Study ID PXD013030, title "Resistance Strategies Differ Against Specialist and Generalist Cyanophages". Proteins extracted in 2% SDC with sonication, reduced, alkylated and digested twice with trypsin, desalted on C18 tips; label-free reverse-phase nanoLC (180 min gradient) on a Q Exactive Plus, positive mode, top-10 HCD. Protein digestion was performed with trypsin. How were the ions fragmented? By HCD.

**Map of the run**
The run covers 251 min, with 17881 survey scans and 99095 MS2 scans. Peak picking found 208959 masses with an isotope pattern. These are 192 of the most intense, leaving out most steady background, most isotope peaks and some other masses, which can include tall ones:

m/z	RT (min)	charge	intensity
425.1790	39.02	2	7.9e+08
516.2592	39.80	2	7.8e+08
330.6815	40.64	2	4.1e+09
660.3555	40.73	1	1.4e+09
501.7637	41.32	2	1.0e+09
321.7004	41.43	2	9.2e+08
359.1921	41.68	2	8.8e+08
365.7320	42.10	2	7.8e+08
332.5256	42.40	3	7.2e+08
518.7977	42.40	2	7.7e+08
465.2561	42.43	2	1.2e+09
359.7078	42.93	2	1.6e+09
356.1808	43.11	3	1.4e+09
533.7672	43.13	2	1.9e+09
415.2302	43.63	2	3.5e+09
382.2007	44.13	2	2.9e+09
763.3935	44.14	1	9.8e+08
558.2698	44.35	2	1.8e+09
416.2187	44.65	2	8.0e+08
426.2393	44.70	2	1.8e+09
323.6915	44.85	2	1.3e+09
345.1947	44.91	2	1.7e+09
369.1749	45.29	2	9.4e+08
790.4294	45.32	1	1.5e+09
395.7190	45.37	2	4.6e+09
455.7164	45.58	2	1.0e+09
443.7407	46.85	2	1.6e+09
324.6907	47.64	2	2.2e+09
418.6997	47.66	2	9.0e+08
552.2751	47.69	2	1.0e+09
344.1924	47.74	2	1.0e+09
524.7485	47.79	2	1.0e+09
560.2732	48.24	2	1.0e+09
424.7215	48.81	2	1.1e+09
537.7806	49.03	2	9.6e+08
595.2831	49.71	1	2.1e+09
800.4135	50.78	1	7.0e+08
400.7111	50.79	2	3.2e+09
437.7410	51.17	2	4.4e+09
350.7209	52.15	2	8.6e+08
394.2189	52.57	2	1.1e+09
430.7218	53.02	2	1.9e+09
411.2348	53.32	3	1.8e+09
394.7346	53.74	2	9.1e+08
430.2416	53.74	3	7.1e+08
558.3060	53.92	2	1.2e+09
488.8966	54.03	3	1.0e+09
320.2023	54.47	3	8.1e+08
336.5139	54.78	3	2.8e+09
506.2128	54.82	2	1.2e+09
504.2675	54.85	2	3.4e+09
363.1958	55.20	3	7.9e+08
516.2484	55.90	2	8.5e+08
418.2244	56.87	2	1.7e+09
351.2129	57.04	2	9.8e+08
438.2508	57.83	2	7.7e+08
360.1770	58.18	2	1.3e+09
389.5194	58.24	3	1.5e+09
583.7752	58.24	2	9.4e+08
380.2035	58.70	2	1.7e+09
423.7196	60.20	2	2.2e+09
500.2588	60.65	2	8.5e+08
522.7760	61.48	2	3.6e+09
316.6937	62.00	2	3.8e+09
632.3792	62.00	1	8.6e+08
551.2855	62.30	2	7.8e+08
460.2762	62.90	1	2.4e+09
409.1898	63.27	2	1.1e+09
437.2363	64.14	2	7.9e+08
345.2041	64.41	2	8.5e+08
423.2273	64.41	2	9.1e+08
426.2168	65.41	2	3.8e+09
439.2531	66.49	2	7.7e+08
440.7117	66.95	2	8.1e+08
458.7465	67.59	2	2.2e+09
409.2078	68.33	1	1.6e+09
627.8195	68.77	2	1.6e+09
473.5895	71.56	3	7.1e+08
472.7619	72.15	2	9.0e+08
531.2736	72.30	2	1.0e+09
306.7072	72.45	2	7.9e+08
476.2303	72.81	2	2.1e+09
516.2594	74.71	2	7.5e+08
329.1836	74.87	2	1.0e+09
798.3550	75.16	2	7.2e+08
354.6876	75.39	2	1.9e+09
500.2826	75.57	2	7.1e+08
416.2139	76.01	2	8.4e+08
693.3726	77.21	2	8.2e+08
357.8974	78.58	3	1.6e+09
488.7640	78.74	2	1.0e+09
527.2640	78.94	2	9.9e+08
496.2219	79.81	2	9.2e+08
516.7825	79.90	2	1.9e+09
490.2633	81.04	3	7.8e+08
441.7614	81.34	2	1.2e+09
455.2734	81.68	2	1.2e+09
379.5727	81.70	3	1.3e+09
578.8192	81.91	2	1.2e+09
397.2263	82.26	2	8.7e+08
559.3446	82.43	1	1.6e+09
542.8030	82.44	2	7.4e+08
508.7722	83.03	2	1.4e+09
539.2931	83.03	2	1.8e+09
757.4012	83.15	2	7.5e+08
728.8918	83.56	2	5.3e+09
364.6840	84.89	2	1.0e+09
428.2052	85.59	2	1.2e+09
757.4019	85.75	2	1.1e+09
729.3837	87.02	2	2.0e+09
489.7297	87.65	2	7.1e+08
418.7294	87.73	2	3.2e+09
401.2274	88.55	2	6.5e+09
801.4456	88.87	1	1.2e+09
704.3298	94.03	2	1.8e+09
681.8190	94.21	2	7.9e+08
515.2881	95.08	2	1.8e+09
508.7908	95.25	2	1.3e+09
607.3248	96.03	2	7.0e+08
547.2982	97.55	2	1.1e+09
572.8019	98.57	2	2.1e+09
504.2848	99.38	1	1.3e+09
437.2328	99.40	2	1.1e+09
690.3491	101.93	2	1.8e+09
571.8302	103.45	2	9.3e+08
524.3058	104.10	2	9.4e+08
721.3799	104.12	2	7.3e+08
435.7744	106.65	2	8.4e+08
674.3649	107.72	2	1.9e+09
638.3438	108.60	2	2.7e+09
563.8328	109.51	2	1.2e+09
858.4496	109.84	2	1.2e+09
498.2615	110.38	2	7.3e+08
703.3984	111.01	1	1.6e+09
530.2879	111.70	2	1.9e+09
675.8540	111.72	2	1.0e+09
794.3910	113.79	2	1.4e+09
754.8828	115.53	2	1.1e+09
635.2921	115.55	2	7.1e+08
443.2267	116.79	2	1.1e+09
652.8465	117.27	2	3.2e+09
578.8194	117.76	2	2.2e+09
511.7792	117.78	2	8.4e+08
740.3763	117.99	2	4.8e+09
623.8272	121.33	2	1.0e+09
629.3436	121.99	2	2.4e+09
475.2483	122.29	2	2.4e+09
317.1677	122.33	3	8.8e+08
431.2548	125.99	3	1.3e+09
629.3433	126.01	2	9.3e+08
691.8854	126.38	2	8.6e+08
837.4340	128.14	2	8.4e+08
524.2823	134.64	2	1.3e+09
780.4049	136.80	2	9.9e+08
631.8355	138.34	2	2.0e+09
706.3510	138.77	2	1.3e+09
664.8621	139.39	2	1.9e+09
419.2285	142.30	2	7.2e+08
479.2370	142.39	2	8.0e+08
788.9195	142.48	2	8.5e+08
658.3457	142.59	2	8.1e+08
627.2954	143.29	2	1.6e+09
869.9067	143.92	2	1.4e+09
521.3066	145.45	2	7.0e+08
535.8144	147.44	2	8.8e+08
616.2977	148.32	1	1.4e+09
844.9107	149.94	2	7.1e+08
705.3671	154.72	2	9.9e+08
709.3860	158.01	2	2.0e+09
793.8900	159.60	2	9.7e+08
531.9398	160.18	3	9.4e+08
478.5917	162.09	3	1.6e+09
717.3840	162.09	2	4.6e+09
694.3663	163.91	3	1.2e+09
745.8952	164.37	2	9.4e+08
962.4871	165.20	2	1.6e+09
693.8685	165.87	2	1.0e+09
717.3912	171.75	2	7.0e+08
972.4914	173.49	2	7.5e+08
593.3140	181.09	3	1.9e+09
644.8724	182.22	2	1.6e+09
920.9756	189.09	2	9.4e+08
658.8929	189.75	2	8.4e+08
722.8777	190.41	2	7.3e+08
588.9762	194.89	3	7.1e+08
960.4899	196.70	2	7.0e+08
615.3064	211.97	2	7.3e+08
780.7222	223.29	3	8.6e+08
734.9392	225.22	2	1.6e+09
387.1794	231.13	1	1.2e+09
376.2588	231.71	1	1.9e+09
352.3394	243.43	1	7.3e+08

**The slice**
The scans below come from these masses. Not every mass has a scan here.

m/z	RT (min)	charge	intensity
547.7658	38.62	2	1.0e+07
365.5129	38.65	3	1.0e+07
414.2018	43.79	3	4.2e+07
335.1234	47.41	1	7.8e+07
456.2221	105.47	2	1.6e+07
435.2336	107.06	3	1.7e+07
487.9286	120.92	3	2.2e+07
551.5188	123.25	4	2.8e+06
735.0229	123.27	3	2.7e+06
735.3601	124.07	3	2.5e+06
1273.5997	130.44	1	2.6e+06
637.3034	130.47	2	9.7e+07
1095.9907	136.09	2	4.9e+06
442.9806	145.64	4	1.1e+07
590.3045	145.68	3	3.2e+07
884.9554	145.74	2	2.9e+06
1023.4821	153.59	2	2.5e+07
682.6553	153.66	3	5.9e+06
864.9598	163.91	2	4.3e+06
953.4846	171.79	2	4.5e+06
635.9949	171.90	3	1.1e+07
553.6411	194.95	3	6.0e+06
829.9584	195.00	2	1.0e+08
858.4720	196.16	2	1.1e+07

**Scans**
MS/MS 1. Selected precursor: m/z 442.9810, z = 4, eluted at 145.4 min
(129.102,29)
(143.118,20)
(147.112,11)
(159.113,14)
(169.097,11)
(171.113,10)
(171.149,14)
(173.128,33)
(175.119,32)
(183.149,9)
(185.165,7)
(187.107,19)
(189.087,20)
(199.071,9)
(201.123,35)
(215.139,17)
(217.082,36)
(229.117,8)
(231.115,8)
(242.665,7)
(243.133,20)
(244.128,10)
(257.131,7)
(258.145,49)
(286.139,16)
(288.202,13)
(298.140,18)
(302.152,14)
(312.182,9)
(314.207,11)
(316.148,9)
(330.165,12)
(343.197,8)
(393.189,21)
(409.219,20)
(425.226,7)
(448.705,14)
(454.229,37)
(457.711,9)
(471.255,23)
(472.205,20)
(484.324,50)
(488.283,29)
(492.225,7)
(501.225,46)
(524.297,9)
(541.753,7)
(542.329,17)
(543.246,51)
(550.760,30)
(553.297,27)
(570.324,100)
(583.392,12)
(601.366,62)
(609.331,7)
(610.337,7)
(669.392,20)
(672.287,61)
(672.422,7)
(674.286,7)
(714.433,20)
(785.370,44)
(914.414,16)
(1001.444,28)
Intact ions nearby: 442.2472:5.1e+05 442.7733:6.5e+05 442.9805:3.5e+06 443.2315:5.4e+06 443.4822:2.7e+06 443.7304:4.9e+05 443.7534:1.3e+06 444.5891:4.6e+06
Peak labels: 175.119 is y1, 472.205 is y3, 543.246 is y4, 672.287 is y5, 785.370 is y6, 393.189 is y6++, 914.414 is y7, 457.711 is y7++, 1001.444 is y8, 501.225 is y8++, 550.760 is y9++, 244.128 is b2, 471.255 is b4, 570.324 is b5, 669.392 is b6, 448.705 is y7-H2O++, 492.225 is y8-H2O++, 541.753 is y9-H2O++, 454.229 is b4-NH3, 553.297 is b5-NH3, 542.329 is a5, 159.113 is internal VS-CO, 169.097 is internal VS-H2O, 187.107 is internal VS, 189.087 is internal SE-CO, 199.071 is internal SE-H2O, 201.123 is internal DL-CO, 215.139 is internal EL-CO, 217.082 is internal SE, 229.117 is internal DL, 243.133 is internal EL, 298.140 is internal VSE-H2O, 316.148 is internal VSE, 330.165 is internal SEL
ID: KDLNVVVSELEAC(cam)HR, almost certain, 99%

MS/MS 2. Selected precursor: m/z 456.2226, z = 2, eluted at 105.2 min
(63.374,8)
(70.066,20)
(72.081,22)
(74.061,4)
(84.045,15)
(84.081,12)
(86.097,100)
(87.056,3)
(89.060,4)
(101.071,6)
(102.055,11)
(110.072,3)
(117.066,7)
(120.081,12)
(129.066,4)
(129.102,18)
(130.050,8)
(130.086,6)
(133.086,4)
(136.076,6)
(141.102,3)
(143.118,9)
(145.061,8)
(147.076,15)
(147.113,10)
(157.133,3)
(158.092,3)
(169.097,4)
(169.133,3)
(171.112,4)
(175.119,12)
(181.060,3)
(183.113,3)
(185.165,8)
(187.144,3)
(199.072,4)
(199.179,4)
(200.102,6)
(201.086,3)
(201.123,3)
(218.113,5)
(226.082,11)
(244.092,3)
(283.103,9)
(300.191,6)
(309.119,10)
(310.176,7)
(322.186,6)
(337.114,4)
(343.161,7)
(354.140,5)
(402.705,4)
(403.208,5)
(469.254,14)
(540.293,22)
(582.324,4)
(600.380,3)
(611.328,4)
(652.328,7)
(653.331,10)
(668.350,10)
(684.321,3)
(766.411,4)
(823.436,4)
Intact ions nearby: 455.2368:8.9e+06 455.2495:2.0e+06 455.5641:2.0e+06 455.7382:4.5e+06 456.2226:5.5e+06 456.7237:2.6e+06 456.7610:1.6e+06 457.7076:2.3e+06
Peak labels: 175.119 is y1, 322.186 is y2, 469.254 is y3, 540.293 is y4, 611.328 is y5, 668.350 is y6, 244.092 is b2, 158.092 is y1-NH3, 226.082 is b2-H2O, 283.103 is b3-H2O, 354.140 is b4-H2O, 102.055 is a1, 200.102 is internal GAA, 84.045 is immonium E-H2O, 87.056 is immonium N, 120.081 is immonium F
ID: ENGAAFFR, almost certain, 99%

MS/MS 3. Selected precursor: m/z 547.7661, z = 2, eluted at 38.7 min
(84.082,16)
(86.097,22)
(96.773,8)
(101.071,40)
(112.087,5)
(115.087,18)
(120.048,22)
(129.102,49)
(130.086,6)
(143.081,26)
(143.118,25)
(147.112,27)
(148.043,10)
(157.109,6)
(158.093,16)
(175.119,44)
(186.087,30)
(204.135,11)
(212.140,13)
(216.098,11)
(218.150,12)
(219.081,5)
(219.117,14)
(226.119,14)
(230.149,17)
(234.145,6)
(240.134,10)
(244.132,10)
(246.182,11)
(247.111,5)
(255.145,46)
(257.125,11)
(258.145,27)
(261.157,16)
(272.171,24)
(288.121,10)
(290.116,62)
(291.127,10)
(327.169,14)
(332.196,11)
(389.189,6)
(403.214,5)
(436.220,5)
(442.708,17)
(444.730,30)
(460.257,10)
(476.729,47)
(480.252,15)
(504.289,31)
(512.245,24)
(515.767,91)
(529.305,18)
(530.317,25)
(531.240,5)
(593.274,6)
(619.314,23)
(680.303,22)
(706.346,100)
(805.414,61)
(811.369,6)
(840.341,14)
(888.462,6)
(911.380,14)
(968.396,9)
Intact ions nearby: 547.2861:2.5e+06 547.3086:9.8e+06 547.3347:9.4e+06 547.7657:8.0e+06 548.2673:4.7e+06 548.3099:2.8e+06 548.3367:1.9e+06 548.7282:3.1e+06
Peak labels: 175.119 is y1, 504.289 is y4, 619.314 is y5, 706.346 is y6, 805.414 is y7, 403.214 is y7++, 476.729 is y8++, 512.245 is y9++, 143.081 is b2, 290.116 is b3, 389.189 is b4, 157.109 is y1-H2O, 158.093 is y1-NH3, 444.730 is y8-CH4SO++, 226.119 is b3-CH4SO, 115.087 is a2, 515.767 is prec-CH4SO++, 84.082 is immonium K-NH3, 112.087 is immonium R-NH3
ID: AAM(ox)VSDSNKR, almost certain, 99%

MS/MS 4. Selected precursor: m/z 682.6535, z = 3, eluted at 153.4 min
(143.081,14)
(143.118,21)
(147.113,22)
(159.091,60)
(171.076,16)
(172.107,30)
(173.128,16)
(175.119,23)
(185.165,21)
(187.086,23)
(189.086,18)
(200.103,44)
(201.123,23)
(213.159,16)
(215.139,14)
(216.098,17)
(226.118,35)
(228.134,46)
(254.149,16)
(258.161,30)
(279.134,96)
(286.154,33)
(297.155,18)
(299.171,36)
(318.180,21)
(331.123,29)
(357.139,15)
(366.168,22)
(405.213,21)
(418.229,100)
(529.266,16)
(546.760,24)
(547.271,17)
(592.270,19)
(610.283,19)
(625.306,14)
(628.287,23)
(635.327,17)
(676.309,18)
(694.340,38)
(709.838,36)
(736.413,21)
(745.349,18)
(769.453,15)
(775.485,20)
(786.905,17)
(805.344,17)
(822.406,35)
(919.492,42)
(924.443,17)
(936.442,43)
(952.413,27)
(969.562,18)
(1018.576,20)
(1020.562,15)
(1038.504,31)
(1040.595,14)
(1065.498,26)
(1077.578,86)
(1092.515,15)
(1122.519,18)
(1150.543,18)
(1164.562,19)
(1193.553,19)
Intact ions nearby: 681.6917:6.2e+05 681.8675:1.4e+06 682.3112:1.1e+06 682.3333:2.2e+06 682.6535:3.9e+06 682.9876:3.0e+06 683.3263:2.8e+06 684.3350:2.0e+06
Peak labels: 147.113 is y1, 418.229 is y4, 547.271 is y5, 694.340 is y6, 822.406 is y7, 936.442 is y8, 1122.519 is y9, 1193.553 is y10, 709.838 is y12++, 745.349 is y13++, 189.086 is b2, 628.287 is b7, 924.443 is b10, 529.266 is y5-H2O, 171.076 is b2-H2O, 610.283 is b7-H2O, 1092.515 is b11-H2O, 254.149 is internal GPV, 297.155 is internal APQ, 159.091 is immonium W
ID: STDGPVAPQAWNQFEPSSK, almost certain, 99%

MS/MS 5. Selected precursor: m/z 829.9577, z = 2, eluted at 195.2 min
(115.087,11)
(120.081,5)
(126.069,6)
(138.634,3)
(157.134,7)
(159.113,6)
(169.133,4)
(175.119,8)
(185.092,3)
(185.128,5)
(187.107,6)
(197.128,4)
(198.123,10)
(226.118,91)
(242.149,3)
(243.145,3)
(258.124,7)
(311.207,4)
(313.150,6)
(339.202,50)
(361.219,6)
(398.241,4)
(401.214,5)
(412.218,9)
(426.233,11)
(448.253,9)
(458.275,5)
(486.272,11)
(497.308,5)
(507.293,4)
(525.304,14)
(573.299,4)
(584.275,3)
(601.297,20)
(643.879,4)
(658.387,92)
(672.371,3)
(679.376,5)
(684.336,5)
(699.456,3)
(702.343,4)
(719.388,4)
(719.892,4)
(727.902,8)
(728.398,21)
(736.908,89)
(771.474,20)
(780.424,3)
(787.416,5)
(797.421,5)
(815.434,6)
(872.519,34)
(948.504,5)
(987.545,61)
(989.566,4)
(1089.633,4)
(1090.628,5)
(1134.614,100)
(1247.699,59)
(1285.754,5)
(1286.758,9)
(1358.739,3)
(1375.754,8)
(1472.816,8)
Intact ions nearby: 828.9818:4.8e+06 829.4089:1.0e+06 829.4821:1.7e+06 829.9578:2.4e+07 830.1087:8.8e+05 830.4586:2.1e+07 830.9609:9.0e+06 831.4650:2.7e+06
Peak labels: 175.119 is y1, 361.219 is y3, 448.253 is y4, 658.387 is y6, 771.474 is y7, 872.519 is y8, 987.545 is y9, 1134.614 is y10, 1247.699 is y11, 1375.754 is y12, 1472.816 is y13, 736.908 is y13++, 780.424 is y14++, 187.107 is b2, 412.218 is b4, 525.304 is b5, 672.371 is b6, 1358.739 is y12-NH3, 679.376 is y12-H2O++, 727.902 is y13-H2O++, 728.398 is y13-NH3++, 507.293 is b5-H2O, 159.113 is a2, 497.308 is a5, 185.092 is internal SP, 198.123 is internal PQ-CO, 226.118 is internal PQ, 242.149 is internal QL, 313.150 is internal SPQ, 339.202 is internal PQL, 426.233 is internal SPQL, 486.272 is internal PQLF, 601.297 is internal PQLFD, 702.343 is internal PQLFDT, 120.081 is immonium F
ID: VSPQLFDTLPLSSVR, almost certain, 99%

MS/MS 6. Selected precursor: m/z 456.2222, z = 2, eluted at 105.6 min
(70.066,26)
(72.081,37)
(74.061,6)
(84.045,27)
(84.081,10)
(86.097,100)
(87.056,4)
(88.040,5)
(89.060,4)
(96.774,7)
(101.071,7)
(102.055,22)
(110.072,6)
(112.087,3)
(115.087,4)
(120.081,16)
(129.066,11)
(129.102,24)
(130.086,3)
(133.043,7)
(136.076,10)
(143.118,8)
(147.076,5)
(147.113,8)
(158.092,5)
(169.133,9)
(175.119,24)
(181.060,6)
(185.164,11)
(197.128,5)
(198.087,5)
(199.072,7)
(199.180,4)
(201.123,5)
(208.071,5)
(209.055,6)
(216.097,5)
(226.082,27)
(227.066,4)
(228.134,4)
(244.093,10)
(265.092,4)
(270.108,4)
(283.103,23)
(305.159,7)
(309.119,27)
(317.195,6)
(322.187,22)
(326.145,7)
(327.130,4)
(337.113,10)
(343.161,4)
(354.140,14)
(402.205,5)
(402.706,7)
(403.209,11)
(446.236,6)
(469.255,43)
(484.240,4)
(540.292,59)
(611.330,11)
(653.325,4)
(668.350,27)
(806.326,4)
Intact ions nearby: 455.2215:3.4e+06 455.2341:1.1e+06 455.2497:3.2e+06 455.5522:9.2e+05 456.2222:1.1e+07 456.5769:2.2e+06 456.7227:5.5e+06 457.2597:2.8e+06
The same precursor as scan 2 and at about the same time. Recurring here: scan 2's b2, y1, y2, y3, y4, y5 and y6.
Peak labels: 175.119 is y1, 322.187 is y2, 469.255 is y3, 540.292 is y4, 611.330 is y5, 668.350 is y6, 244.093 is b2, 158.092 is y1-NH3, 305.159 is y2-NH3, 226.082 is b2-H2O, 227.066 is b2-NH3, 283.103 is b3-H2O, 354.140 is b4-H2O, 102.055 is a1, 216.097 is a2, 84.045 is immonium E-H2O, 87.056 is immonium N, 112.087 is immonium R-NH3, 120.081 is immonium F
ID: ENGAAFFR, almost certain, 99%

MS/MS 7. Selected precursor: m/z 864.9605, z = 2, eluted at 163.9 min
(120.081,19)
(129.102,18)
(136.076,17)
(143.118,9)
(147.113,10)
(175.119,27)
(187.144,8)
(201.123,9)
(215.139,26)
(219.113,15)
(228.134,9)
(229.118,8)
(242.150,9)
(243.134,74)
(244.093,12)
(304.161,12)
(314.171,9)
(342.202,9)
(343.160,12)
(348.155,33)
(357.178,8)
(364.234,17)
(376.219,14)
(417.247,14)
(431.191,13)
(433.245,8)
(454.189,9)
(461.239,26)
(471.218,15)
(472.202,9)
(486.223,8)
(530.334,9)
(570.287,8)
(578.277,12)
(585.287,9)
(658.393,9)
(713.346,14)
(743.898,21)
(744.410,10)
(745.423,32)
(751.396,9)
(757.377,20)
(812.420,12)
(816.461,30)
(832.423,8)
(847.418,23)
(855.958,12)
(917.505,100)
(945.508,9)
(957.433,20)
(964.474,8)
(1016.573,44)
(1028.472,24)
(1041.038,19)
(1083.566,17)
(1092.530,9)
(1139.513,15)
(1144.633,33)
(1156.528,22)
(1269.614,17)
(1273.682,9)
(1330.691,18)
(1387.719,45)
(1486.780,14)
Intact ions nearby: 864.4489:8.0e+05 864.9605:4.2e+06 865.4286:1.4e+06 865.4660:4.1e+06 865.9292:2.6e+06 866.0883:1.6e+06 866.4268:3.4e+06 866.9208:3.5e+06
Peak labels: 175.119 is y1, 304.161 is y2, 417.247 is y3, 530.334 is y4, 658.393 is y5, 745.423 is y6, 816.461 is y7, 917.505 is y8, 1016.573 is y9, 1144.633 is y10, 1273.682 is y11, 1330.691 is y12, 1387.719 is y13, 1486.780 is y14, 743.898 is y14++, 243.134 is b2, 342.202 is b3, 585.287 is b6, 713.346 is b7, 812.420 is b8, 215.139 is a2, 855.958 is prec-H2O++, 201.123 is internal VT, 228.134 is internal QV, 229.118 is internal EV, 242.150 is internal QL, 244.093 is internal GGE, 343.160 is internal EVGG, 357.178 is internal EQV
ID: IEVGGEQVTASQLLER, almost certain, 99%
Probable co-eluting peptide: FAELIQAADNVM(ox)TYK [z=2] - 147.113 is y1, 219.113 is b2, 348.155 is b3, 461.239 is b4, 957.433 is y8, 1028.472 is y9, 1156.528 is y10, 1269.614 is y11

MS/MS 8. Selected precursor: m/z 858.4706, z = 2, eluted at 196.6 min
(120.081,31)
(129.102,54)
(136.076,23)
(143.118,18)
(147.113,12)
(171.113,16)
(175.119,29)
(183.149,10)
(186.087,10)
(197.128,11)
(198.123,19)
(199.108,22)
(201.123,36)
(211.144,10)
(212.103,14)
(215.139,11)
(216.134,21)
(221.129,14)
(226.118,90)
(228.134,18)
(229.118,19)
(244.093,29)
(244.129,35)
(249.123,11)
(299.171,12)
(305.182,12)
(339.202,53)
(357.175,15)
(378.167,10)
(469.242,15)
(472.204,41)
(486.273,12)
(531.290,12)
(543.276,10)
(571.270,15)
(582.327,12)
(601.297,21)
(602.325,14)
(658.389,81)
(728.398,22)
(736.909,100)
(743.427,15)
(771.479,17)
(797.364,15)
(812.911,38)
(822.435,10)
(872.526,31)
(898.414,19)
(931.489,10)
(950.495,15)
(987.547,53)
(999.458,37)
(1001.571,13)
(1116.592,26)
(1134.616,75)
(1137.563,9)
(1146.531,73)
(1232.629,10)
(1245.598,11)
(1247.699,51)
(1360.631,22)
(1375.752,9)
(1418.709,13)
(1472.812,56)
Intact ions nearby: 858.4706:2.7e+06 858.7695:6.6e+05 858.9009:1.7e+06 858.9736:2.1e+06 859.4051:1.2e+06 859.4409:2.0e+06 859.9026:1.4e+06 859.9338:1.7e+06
Relative to scan 5, the neutral mass is about 57.03 Da heavier. Recurring here: that scan's y7, y8, y9, y10, y11, y12, y13 and y13++. Moved by the same mass: that scan's b2 to 244.129, b4 to 469.242, b5 to 582.327.
Peak labels: 175.119 is y1, 658.389 is y6, 771.479 is y7, 872.526 is y8, 987.547 is y9, 1134.616 is y10, 1247.699 is y11, 1375.752 is y12, 1472.812 is y13, 736.909 is y13++, 244.129 is b2, 469.242 is b4, 582.327 is b5, 728.398 is y13-NH3++, 226.118 is b2-H2O, 129.102 is a1, 216.134 is a2, 183.149 is internal LP-CO, 197.128 is internal TL-H2O, 201.123 is internal LS, 211.144 is internal LP, 215.139 is internal TL, 339.202 is internal PQL, 486.273 is internal PQLF, 601.297 is internal PQLFD, 120.081 is immonium F
ID: (cam)-VSPQLFDTLPLSSVR, more likely than not, 70% or other, less likely, 30%

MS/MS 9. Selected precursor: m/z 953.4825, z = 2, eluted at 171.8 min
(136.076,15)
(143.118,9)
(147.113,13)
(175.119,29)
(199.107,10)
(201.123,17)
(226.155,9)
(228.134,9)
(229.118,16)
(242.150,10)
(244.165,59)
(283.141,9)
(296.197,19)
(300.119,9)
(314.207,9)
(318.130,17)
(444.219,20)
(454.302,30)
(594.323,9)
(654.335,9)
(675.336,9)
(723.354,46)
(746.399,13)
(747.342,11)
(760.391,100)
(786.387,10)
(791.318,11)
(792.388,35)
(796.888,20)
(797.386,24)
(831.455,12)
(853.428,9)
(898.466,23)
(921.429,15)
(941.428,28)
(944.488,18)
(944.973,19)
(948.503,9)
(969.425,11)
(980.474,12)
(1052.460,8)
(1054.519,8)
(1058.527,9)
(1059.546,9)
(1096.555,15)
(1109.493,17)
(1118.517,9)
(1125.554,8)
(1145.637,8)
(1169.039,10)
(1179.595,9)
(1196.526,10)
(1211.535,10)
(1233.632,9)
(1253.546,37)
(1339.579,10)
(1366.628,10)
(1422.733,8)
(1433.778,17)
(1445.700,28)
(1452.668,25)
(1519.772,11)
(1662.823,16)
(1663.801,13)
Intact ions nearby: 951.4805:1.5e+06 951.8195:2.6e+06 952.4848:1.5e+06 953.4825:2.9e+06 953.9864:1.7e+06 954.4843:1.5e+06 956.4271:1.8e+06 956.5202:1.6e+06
Peak labels: 147.113 is y1, 244.165 is y2, 454.302 is y4, 1096.555 is y12, 1233.632 is y13, 1445.700 is y15, 723.354 is y15++, 796.888 is y16++, 853.428 is y17++, 201.123 is b2, 314.207 is b3, 1211.535 is b12, 1339.579 is b14, 1452.668 is b15, 1662.823 is b17, 226.155 is y2-H2O, 296.197 is b3-H2O, 944.488 is prec-H2O++, 944.973 is prec-NH3++, 242.150 is internal GAL, 797.386 is y16++ isotope
ID: LSIFPDHGDGGDGALPLPK, highly likely, 90%

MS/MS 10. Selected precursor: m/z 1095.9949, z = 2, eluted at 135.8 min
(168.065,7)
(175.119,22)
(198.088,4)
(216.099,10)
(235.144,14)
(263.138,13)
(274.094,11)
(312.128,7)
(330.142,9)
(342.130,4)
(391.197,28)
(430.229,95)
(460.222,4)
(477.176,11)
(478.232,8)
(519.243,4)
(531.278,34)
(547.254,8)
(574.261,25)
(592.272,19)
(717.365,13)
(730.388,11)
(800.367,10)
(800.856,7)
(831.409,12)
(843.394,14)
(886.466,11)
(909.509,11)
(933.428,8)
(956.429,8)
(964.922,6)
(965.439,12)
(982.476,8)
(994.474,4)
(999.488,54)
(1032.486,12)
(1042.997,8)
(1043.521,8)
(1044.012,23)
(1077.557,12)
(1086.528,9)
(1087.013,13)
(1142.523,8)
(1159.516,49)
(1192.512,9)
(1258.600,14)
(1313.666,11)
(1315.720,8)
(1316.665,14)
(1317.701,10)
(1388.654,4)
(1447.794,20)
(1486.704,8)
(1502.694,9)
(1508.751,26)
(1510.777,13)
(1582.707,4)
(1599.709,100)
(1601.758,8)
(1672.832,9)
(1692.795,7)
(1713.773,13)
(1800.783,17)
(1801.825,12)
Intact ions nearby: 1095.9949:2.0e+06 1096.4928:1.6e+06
Peak labels: 430.229 is y4, 531.278 is y5, 717.365 is y6, 831.409 is y7, 999.488 is y9, 1159.516 is y10, 1258.600 is y11, 1599.709 is y14, 800.367 is y14++, 1713.773 is y15, 1800.783 is y16, 964.922 is y17++, 263.138 is b2, 391.197 is b3, 478.232 is b4, 592.272 is b5, 1192.512 is b10, 982.476 is y9-NH3, 1582.707 is y14-NH3, 460.222 is b4-H2O, 574.261 is b5-H2O, 235.144 is a2, 198.088 is internal QS-H2O, 216.099 is internal QS, 312.128 is internal QSN-H2O, 330.142 is internal QSN, 342.130 is internal PDE
ID: YVQSNPDEVC(cam)PANWTPGEK, almost certain, 99%

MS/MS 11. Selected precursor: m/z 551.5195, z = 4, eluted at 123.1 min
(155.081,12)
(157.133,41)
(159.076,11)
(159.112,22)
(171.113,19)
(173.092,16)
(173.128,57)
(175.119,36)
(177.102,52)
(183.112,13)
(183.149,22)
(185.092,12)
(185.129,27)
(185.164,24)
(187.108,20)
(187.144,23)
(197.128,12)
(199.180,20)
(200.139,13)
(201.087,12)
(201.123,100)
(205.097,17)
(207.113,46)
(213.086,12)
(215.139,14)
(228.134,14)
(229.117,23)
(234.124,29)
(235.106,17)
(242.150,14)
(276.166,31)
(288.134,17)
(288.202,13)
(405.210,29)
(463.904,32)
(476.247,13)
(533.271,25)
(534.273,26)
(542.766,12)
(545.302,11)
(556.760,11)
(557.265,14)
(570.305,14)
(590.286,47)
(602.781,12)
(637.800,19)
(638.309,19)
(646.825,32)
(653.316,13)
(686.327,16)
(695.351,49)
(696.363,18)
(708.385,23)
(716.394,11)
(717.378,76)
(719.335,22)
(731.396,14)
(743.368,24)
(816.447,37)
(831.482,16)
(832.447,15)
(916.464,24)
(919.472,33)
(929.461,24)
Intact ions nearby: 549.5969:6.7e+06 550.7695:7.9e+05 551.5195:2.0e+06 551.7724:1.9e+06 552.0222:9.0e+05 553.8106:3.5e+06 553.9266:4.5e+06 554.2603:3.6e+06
Peak labels: 175.119 is y1, 276.166 is y2, 405.210 is y3, 476.247 is y4, 533.271 is y5, 590.286 is y6, 719.335 is y7, 929.461 is y9, 229.117 is b2, 637.800 is b12++, 686.327 is b13++, 201.123 is a2
ID: DLEAHGC(cam)LAVHAPLEGGAETR, almost certain, 99%

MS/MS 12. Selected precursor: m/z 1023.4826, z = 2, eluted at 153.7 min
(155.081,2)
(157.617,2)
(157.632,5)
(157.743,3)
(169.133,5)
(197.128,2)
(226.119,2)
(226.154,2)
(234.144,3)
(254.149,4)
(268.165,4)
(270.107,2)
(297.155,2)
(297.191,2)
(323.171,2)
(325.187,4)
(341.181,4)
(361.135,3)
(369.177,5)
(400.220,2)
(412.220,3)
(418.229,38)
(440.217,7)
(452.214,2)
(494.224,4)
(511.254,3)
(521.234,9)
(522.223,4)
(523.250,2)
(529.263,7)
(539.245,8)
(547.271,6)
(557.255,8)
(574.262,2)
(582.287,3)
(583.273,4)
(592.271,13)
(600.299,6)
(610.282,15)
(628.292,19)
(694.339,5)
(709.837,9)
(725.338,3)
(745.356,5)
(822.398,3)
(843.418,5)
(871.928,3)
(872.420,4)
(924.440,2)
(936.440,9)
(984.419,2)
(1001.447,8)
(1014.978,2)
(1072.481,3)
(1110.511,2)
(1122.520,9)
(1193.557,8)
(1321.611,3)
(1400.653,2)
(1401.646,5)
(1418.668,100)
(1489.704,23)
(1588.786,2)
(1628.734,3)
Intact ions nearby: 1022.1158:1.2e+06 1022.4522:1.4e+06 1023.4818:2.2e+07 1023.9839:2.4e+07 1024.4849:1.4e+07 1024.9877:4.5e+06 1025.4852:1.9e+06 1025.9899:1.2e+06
The same neutral mass as scan 4, in a different charge state and at about the same time. Recurring here: scan 4's y5, y6, y7, y8, y9, y10, y12++ and y13++.
Peak labels: 234.144 is y2, 418.229 is y4, 547.271 is y5, 694.339 is y6, 822.398 is y7, 936.440 is y8, 1122.520 is y9, 1193.557 is y10, 1321.611 is y11, 1418.668 is y12, 709.837 is y12++, 1489.704 is y13, 745.356 is y13++, 1588.786 is y14, 843.418 is y15++, 871.928 is y16++, 361.135 is b4, 557.255 is b6, 628.292 is b7, 725.338 is b8, 924.440 is b10, 1110.511 is b11, 1628.734 is b15, 400.220 is y4-H2O, 529.263 is y5-H2O, 1400.653 is y12-H2O, 1401.646 is y12-NH3, 539.245 is b6-H2O, 610.282 is b7-H2O, 600.299 is a7, 155.081 is internal GP, 169.133 is internal PV-CO, 197.128 is internal PV, 226.119 is internal PQ, 254.149 is internal GPV, 268.165 is internal PVA, 270.107 is internal DGP, 297.155 is internal APQ, 325.187 is internal GPVA, 369.177 is internal DGPV
ID: STDGPVAPQAWNQFEPSSK, almost certain, 99%

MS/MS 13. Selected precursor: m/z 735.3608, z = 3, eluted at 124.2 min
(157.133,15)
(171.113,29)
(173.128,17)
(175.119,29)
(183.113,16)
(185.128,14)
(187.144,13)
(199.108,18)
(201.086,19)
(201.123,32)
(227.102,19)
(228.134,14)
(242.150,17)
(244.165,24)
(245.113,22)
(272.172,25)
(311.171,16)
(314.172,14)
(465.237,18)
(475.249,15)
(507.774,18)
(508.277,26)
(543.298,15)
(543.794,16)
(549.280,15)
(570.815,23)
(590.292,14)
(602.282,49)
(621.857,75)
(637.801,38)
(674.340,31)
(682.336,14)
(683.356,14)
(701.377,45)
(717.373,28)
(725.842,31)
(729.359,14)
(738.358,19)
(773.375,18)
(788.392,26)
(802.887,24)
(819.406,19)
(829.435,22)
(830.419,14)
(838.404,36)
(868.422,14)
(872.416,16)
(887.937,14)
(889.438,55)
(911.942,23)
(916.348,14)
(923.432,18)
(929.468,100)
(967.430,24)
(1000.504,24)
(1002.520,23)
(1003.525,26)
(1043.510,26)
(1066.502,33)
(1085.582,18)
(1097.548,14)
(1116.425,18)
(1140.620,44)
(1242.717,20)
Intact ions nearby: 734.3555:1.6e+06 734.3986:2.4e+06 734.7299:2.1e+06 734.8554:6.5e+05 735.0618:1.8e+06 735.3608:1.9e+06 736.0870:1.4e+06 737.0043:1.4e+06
Peak labels: 175.119 is y1, 590.292 is y6, 929.468 is y9, 465.237 is y9++, 1000.504 is y10, 819.406 is y16++, 887.937 is y17++, 967.430 is b9, 1066.502 is b10, 602.282 is b11++, 637.801 is b12++, 201.123 is a2, 314.172 is internal LEA
ID: DLEAHGC(cam)LAVHAPLEGGAETR via the M+1 peak, highly likely, 90%

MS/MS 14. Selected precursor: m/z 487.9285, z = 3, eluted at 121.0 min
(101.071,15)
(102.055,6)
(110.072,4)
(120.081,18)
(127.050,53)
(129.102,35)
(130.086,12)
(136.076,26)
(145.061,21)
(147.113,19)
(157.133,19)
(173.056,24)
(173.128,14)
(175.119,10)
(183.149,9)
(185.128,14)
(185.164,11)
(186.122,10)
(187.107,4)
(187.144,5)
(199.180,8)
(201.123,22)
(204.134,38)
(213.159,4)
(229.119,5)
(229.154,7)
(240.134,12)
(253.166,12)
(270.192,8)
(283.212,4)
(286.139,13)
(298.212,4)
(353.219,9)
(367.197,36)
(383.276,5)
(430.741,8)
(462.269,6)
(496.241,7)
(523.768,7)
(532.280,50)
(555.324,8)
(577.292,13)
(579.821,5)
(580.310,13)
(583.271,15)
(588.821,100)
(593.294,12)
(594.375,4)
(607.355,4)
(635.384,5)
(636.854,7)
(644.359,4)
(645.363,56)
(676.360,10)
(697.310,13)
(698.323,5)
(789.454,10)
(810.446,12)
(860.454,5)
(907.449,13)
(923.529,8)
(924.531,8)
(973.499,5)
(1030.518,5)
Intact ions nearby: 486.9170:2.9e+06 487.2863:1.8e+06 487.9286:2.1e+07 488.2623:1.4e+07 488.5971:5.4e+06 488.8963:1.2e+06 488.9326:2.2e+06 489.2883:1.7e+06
Peak labels: 147.113 is y1, 204.134 is y2, 367.197 is y3, 496.241 is y4, 583.271 is y5, 697.310 is y6, 907.449 is y8, 532.280 is y9++, 588.821 is y10++, 645.363 is y11++, 173.056 is b2, 286.139 is b3, 555.324 is b5, 129.102 is y1-H2O, 130.086 is y1-NH3, 186.122 is y2-H2O, 187.107 is y2-NH3, 523.768 is y9-NH3++, 579.821 is y10-H2O++, 580.310 is y10-NH3++, 636.854 is y11-NH3++, 145.061 is a2, 201.123 is internal DL-CO, 229.119 is internal DL, 270.192 is internal LR, 383.276 is internal LLR, 102.055 is immonium E, 136.076 is immonium Y
ID: GDLLRPLNSEYGK, about even, 50% or GDILRPLNSEYGK, about even, 50%

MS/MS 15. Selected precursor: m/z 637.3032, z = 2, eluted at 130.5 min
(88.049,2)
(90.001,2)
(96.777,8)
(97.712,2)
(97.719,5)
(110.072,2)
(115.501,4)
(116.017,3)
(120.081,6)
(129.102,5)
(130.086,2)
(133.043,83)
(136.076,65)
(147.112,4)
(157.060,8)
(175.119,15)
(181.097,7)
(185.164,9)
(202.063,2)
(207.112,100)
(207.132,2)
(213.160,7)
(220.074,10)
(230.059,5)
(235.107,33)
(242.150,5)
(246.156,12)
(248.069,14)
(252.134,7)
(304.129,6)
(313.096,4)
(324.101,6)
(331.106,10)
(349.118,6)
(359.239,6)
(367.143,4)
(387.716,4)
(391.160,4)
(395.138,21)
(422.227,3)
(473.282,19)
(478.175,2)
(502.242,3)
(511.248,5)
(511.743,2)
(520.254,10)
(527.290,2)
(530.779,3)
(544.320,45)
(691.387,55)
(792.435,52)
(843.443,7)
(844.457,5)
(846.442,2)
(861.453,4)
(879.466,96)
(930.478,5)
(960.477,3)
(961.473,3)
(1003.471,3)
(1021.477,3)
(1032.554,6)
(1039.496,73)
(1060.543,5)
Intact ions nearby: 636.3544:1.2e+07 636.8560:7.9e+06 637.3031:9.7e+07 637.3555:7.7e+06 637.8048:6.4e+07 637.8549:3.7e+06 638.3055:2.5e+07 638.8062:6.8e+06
Peak labels: 175.119 is y1, 246.156 is y2, 359.239 is y3, 473.282 is y4, 544.320 is y5, 691.387 is y6, 792.435 is y7, 879.466 is y8, 1039.496 is y9, 520.254 is y9++, 235.107 is b2, 395.138 is b3, 527.290 is y5-NH3, 387.716 is y7-H2O++, 861.453 is y8-H2O, 1021.477 is y9-H2O, 511.248 is y9-H2O++, 511.743 is y9-NH3++, 207.112 is a2, 367.143 is a3, 220.074 is internal C(cam)S-CO, 230.059 is internal C(cam)S-H2O, 248.069 is internal C(cam)S, 324.101 is internal YC(cam), 331.106 is internal C(cam)ST-H2O, 349.118 is internal C(cam)ST, 120.081 is immonium F, 133.043 is immonium C(cam), 136.076 is immonium Y
ID: AYC(cam)STFANLAR, almost certain, 99%

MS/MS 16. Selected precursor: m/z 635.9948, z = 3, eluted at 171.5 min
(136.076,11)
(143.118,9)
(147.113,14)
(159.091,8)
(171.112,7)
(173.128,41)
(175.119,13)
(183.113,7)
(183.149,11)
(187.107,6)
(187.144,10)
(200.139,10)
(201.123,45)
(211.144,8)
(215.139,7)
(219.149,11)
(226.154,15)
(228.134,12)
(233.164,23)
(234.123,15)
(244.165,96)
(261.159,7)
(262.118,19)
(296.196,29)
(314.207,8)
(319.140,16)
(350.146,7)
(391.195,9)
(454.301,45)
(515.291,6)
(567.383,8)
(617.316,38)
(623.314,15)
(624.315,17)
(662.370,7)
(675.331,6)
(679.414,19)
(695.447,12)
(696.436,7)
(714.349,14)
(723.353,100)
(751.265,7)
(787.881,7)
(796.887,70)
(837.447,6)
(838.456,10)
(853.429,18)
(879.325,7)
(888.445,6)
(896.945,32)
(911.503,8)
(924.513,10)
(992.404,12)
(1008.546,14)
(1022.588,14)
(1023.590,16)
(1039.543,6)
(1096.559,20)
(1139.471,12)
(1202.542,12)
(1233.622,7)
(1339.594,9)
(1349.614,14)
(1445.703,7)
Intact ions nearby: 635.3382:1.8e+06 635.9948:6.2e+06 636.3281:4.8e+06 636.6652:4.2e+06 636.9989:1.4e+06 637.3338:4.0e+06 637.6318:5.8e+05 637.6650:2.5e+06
Same neutral mass as scan 9, at another charge and at about the same time. Shared peaks include that scan's y2, y4, y12, y13, y15, y15++, y16++ and y17++.
Peak labels: 147.113 is y1, 244.165 is y2, 454.301 is y4, 567.383 is y5, 695.447 is y7, 924.513 is y10, 1039.543 is y11, 1096.559 is y12, 1233.622 is y13, 617.316 is y13++, 1445.703 is y15, 723.353 is y15++, 796.887 is y16++, 853.429 is y17++, 896.945 is y18++, 201.123 is b2, 314.207 is b3, 1339.594 is b14, 226.154 is y2-H2O, 714.349 is y15-H2O++, 787.881 is y16-H2O++, 183.113 is b2-H2O, 296.196 is b3-H2O, 173.128 is a2, 183.149 is internal LP-CO, 211.144 is internal LP, 233.164 is internal IF-CO, 261.159 is internal IF, 350.146 is internal PDH
ID: LSIFPDHGDGGDGALPLPK, almost certain, 99%

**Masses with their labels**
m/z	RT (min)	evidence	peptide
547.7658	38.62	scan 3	AAM(ox)VSDSNKR
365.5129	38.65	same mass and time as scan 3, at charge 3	AAM(ox)VSDSNKR
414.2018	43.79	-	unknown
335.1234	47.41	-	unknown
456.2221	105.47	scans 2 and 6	ENGAAFFR
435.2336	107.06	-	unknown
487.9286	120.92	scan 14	GDLLRPLNSEYGK (I or L uncertain)
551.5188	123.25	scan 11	DLEAHGC(cam)LAVHAPLEGGAETR
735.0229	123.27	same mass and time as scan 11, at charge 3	DLEAHGC(cam)LAVHAPLEGGAETR
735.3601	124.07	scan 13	DLEAHGC(cam)LAVHAPLEGGAETR via the M+1 peak
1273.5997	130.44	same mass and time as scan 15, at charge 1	AYC(cam)STFANLAR
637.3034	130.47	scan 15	AYC(cam)STFANLAR
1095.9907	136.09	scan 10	YVQSNPDEVC(cam)PANWTPGEK
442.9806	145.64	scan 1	KDLNVVVSELEAC(cam)HR
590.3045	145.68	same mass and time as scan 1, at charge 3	KDLNVVVSELEAC(cam)HR
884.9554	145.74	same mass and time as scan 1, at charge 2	KDLNVVVSELEAC(cam)HR
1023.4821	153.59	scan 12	STDGPVAPQAWNQFEPSSK
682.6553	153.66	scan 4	STDGPVAPQAWNQFEPSSK
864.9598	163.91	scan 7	IEVGGEQVTASQLLER
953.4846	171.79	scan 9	LSIFPDHGDGGDGALPLPK
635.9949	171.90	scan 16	LSIFPDHGDGGDGALPLPK
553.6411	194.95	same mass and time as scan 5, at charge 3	VSPQLFDTLPLSSVR
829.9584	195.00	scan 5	VSPQLFDTLPLSSVR
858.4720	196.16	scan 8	(cam)-VSPQLFDTLPLSSVR (uncertain)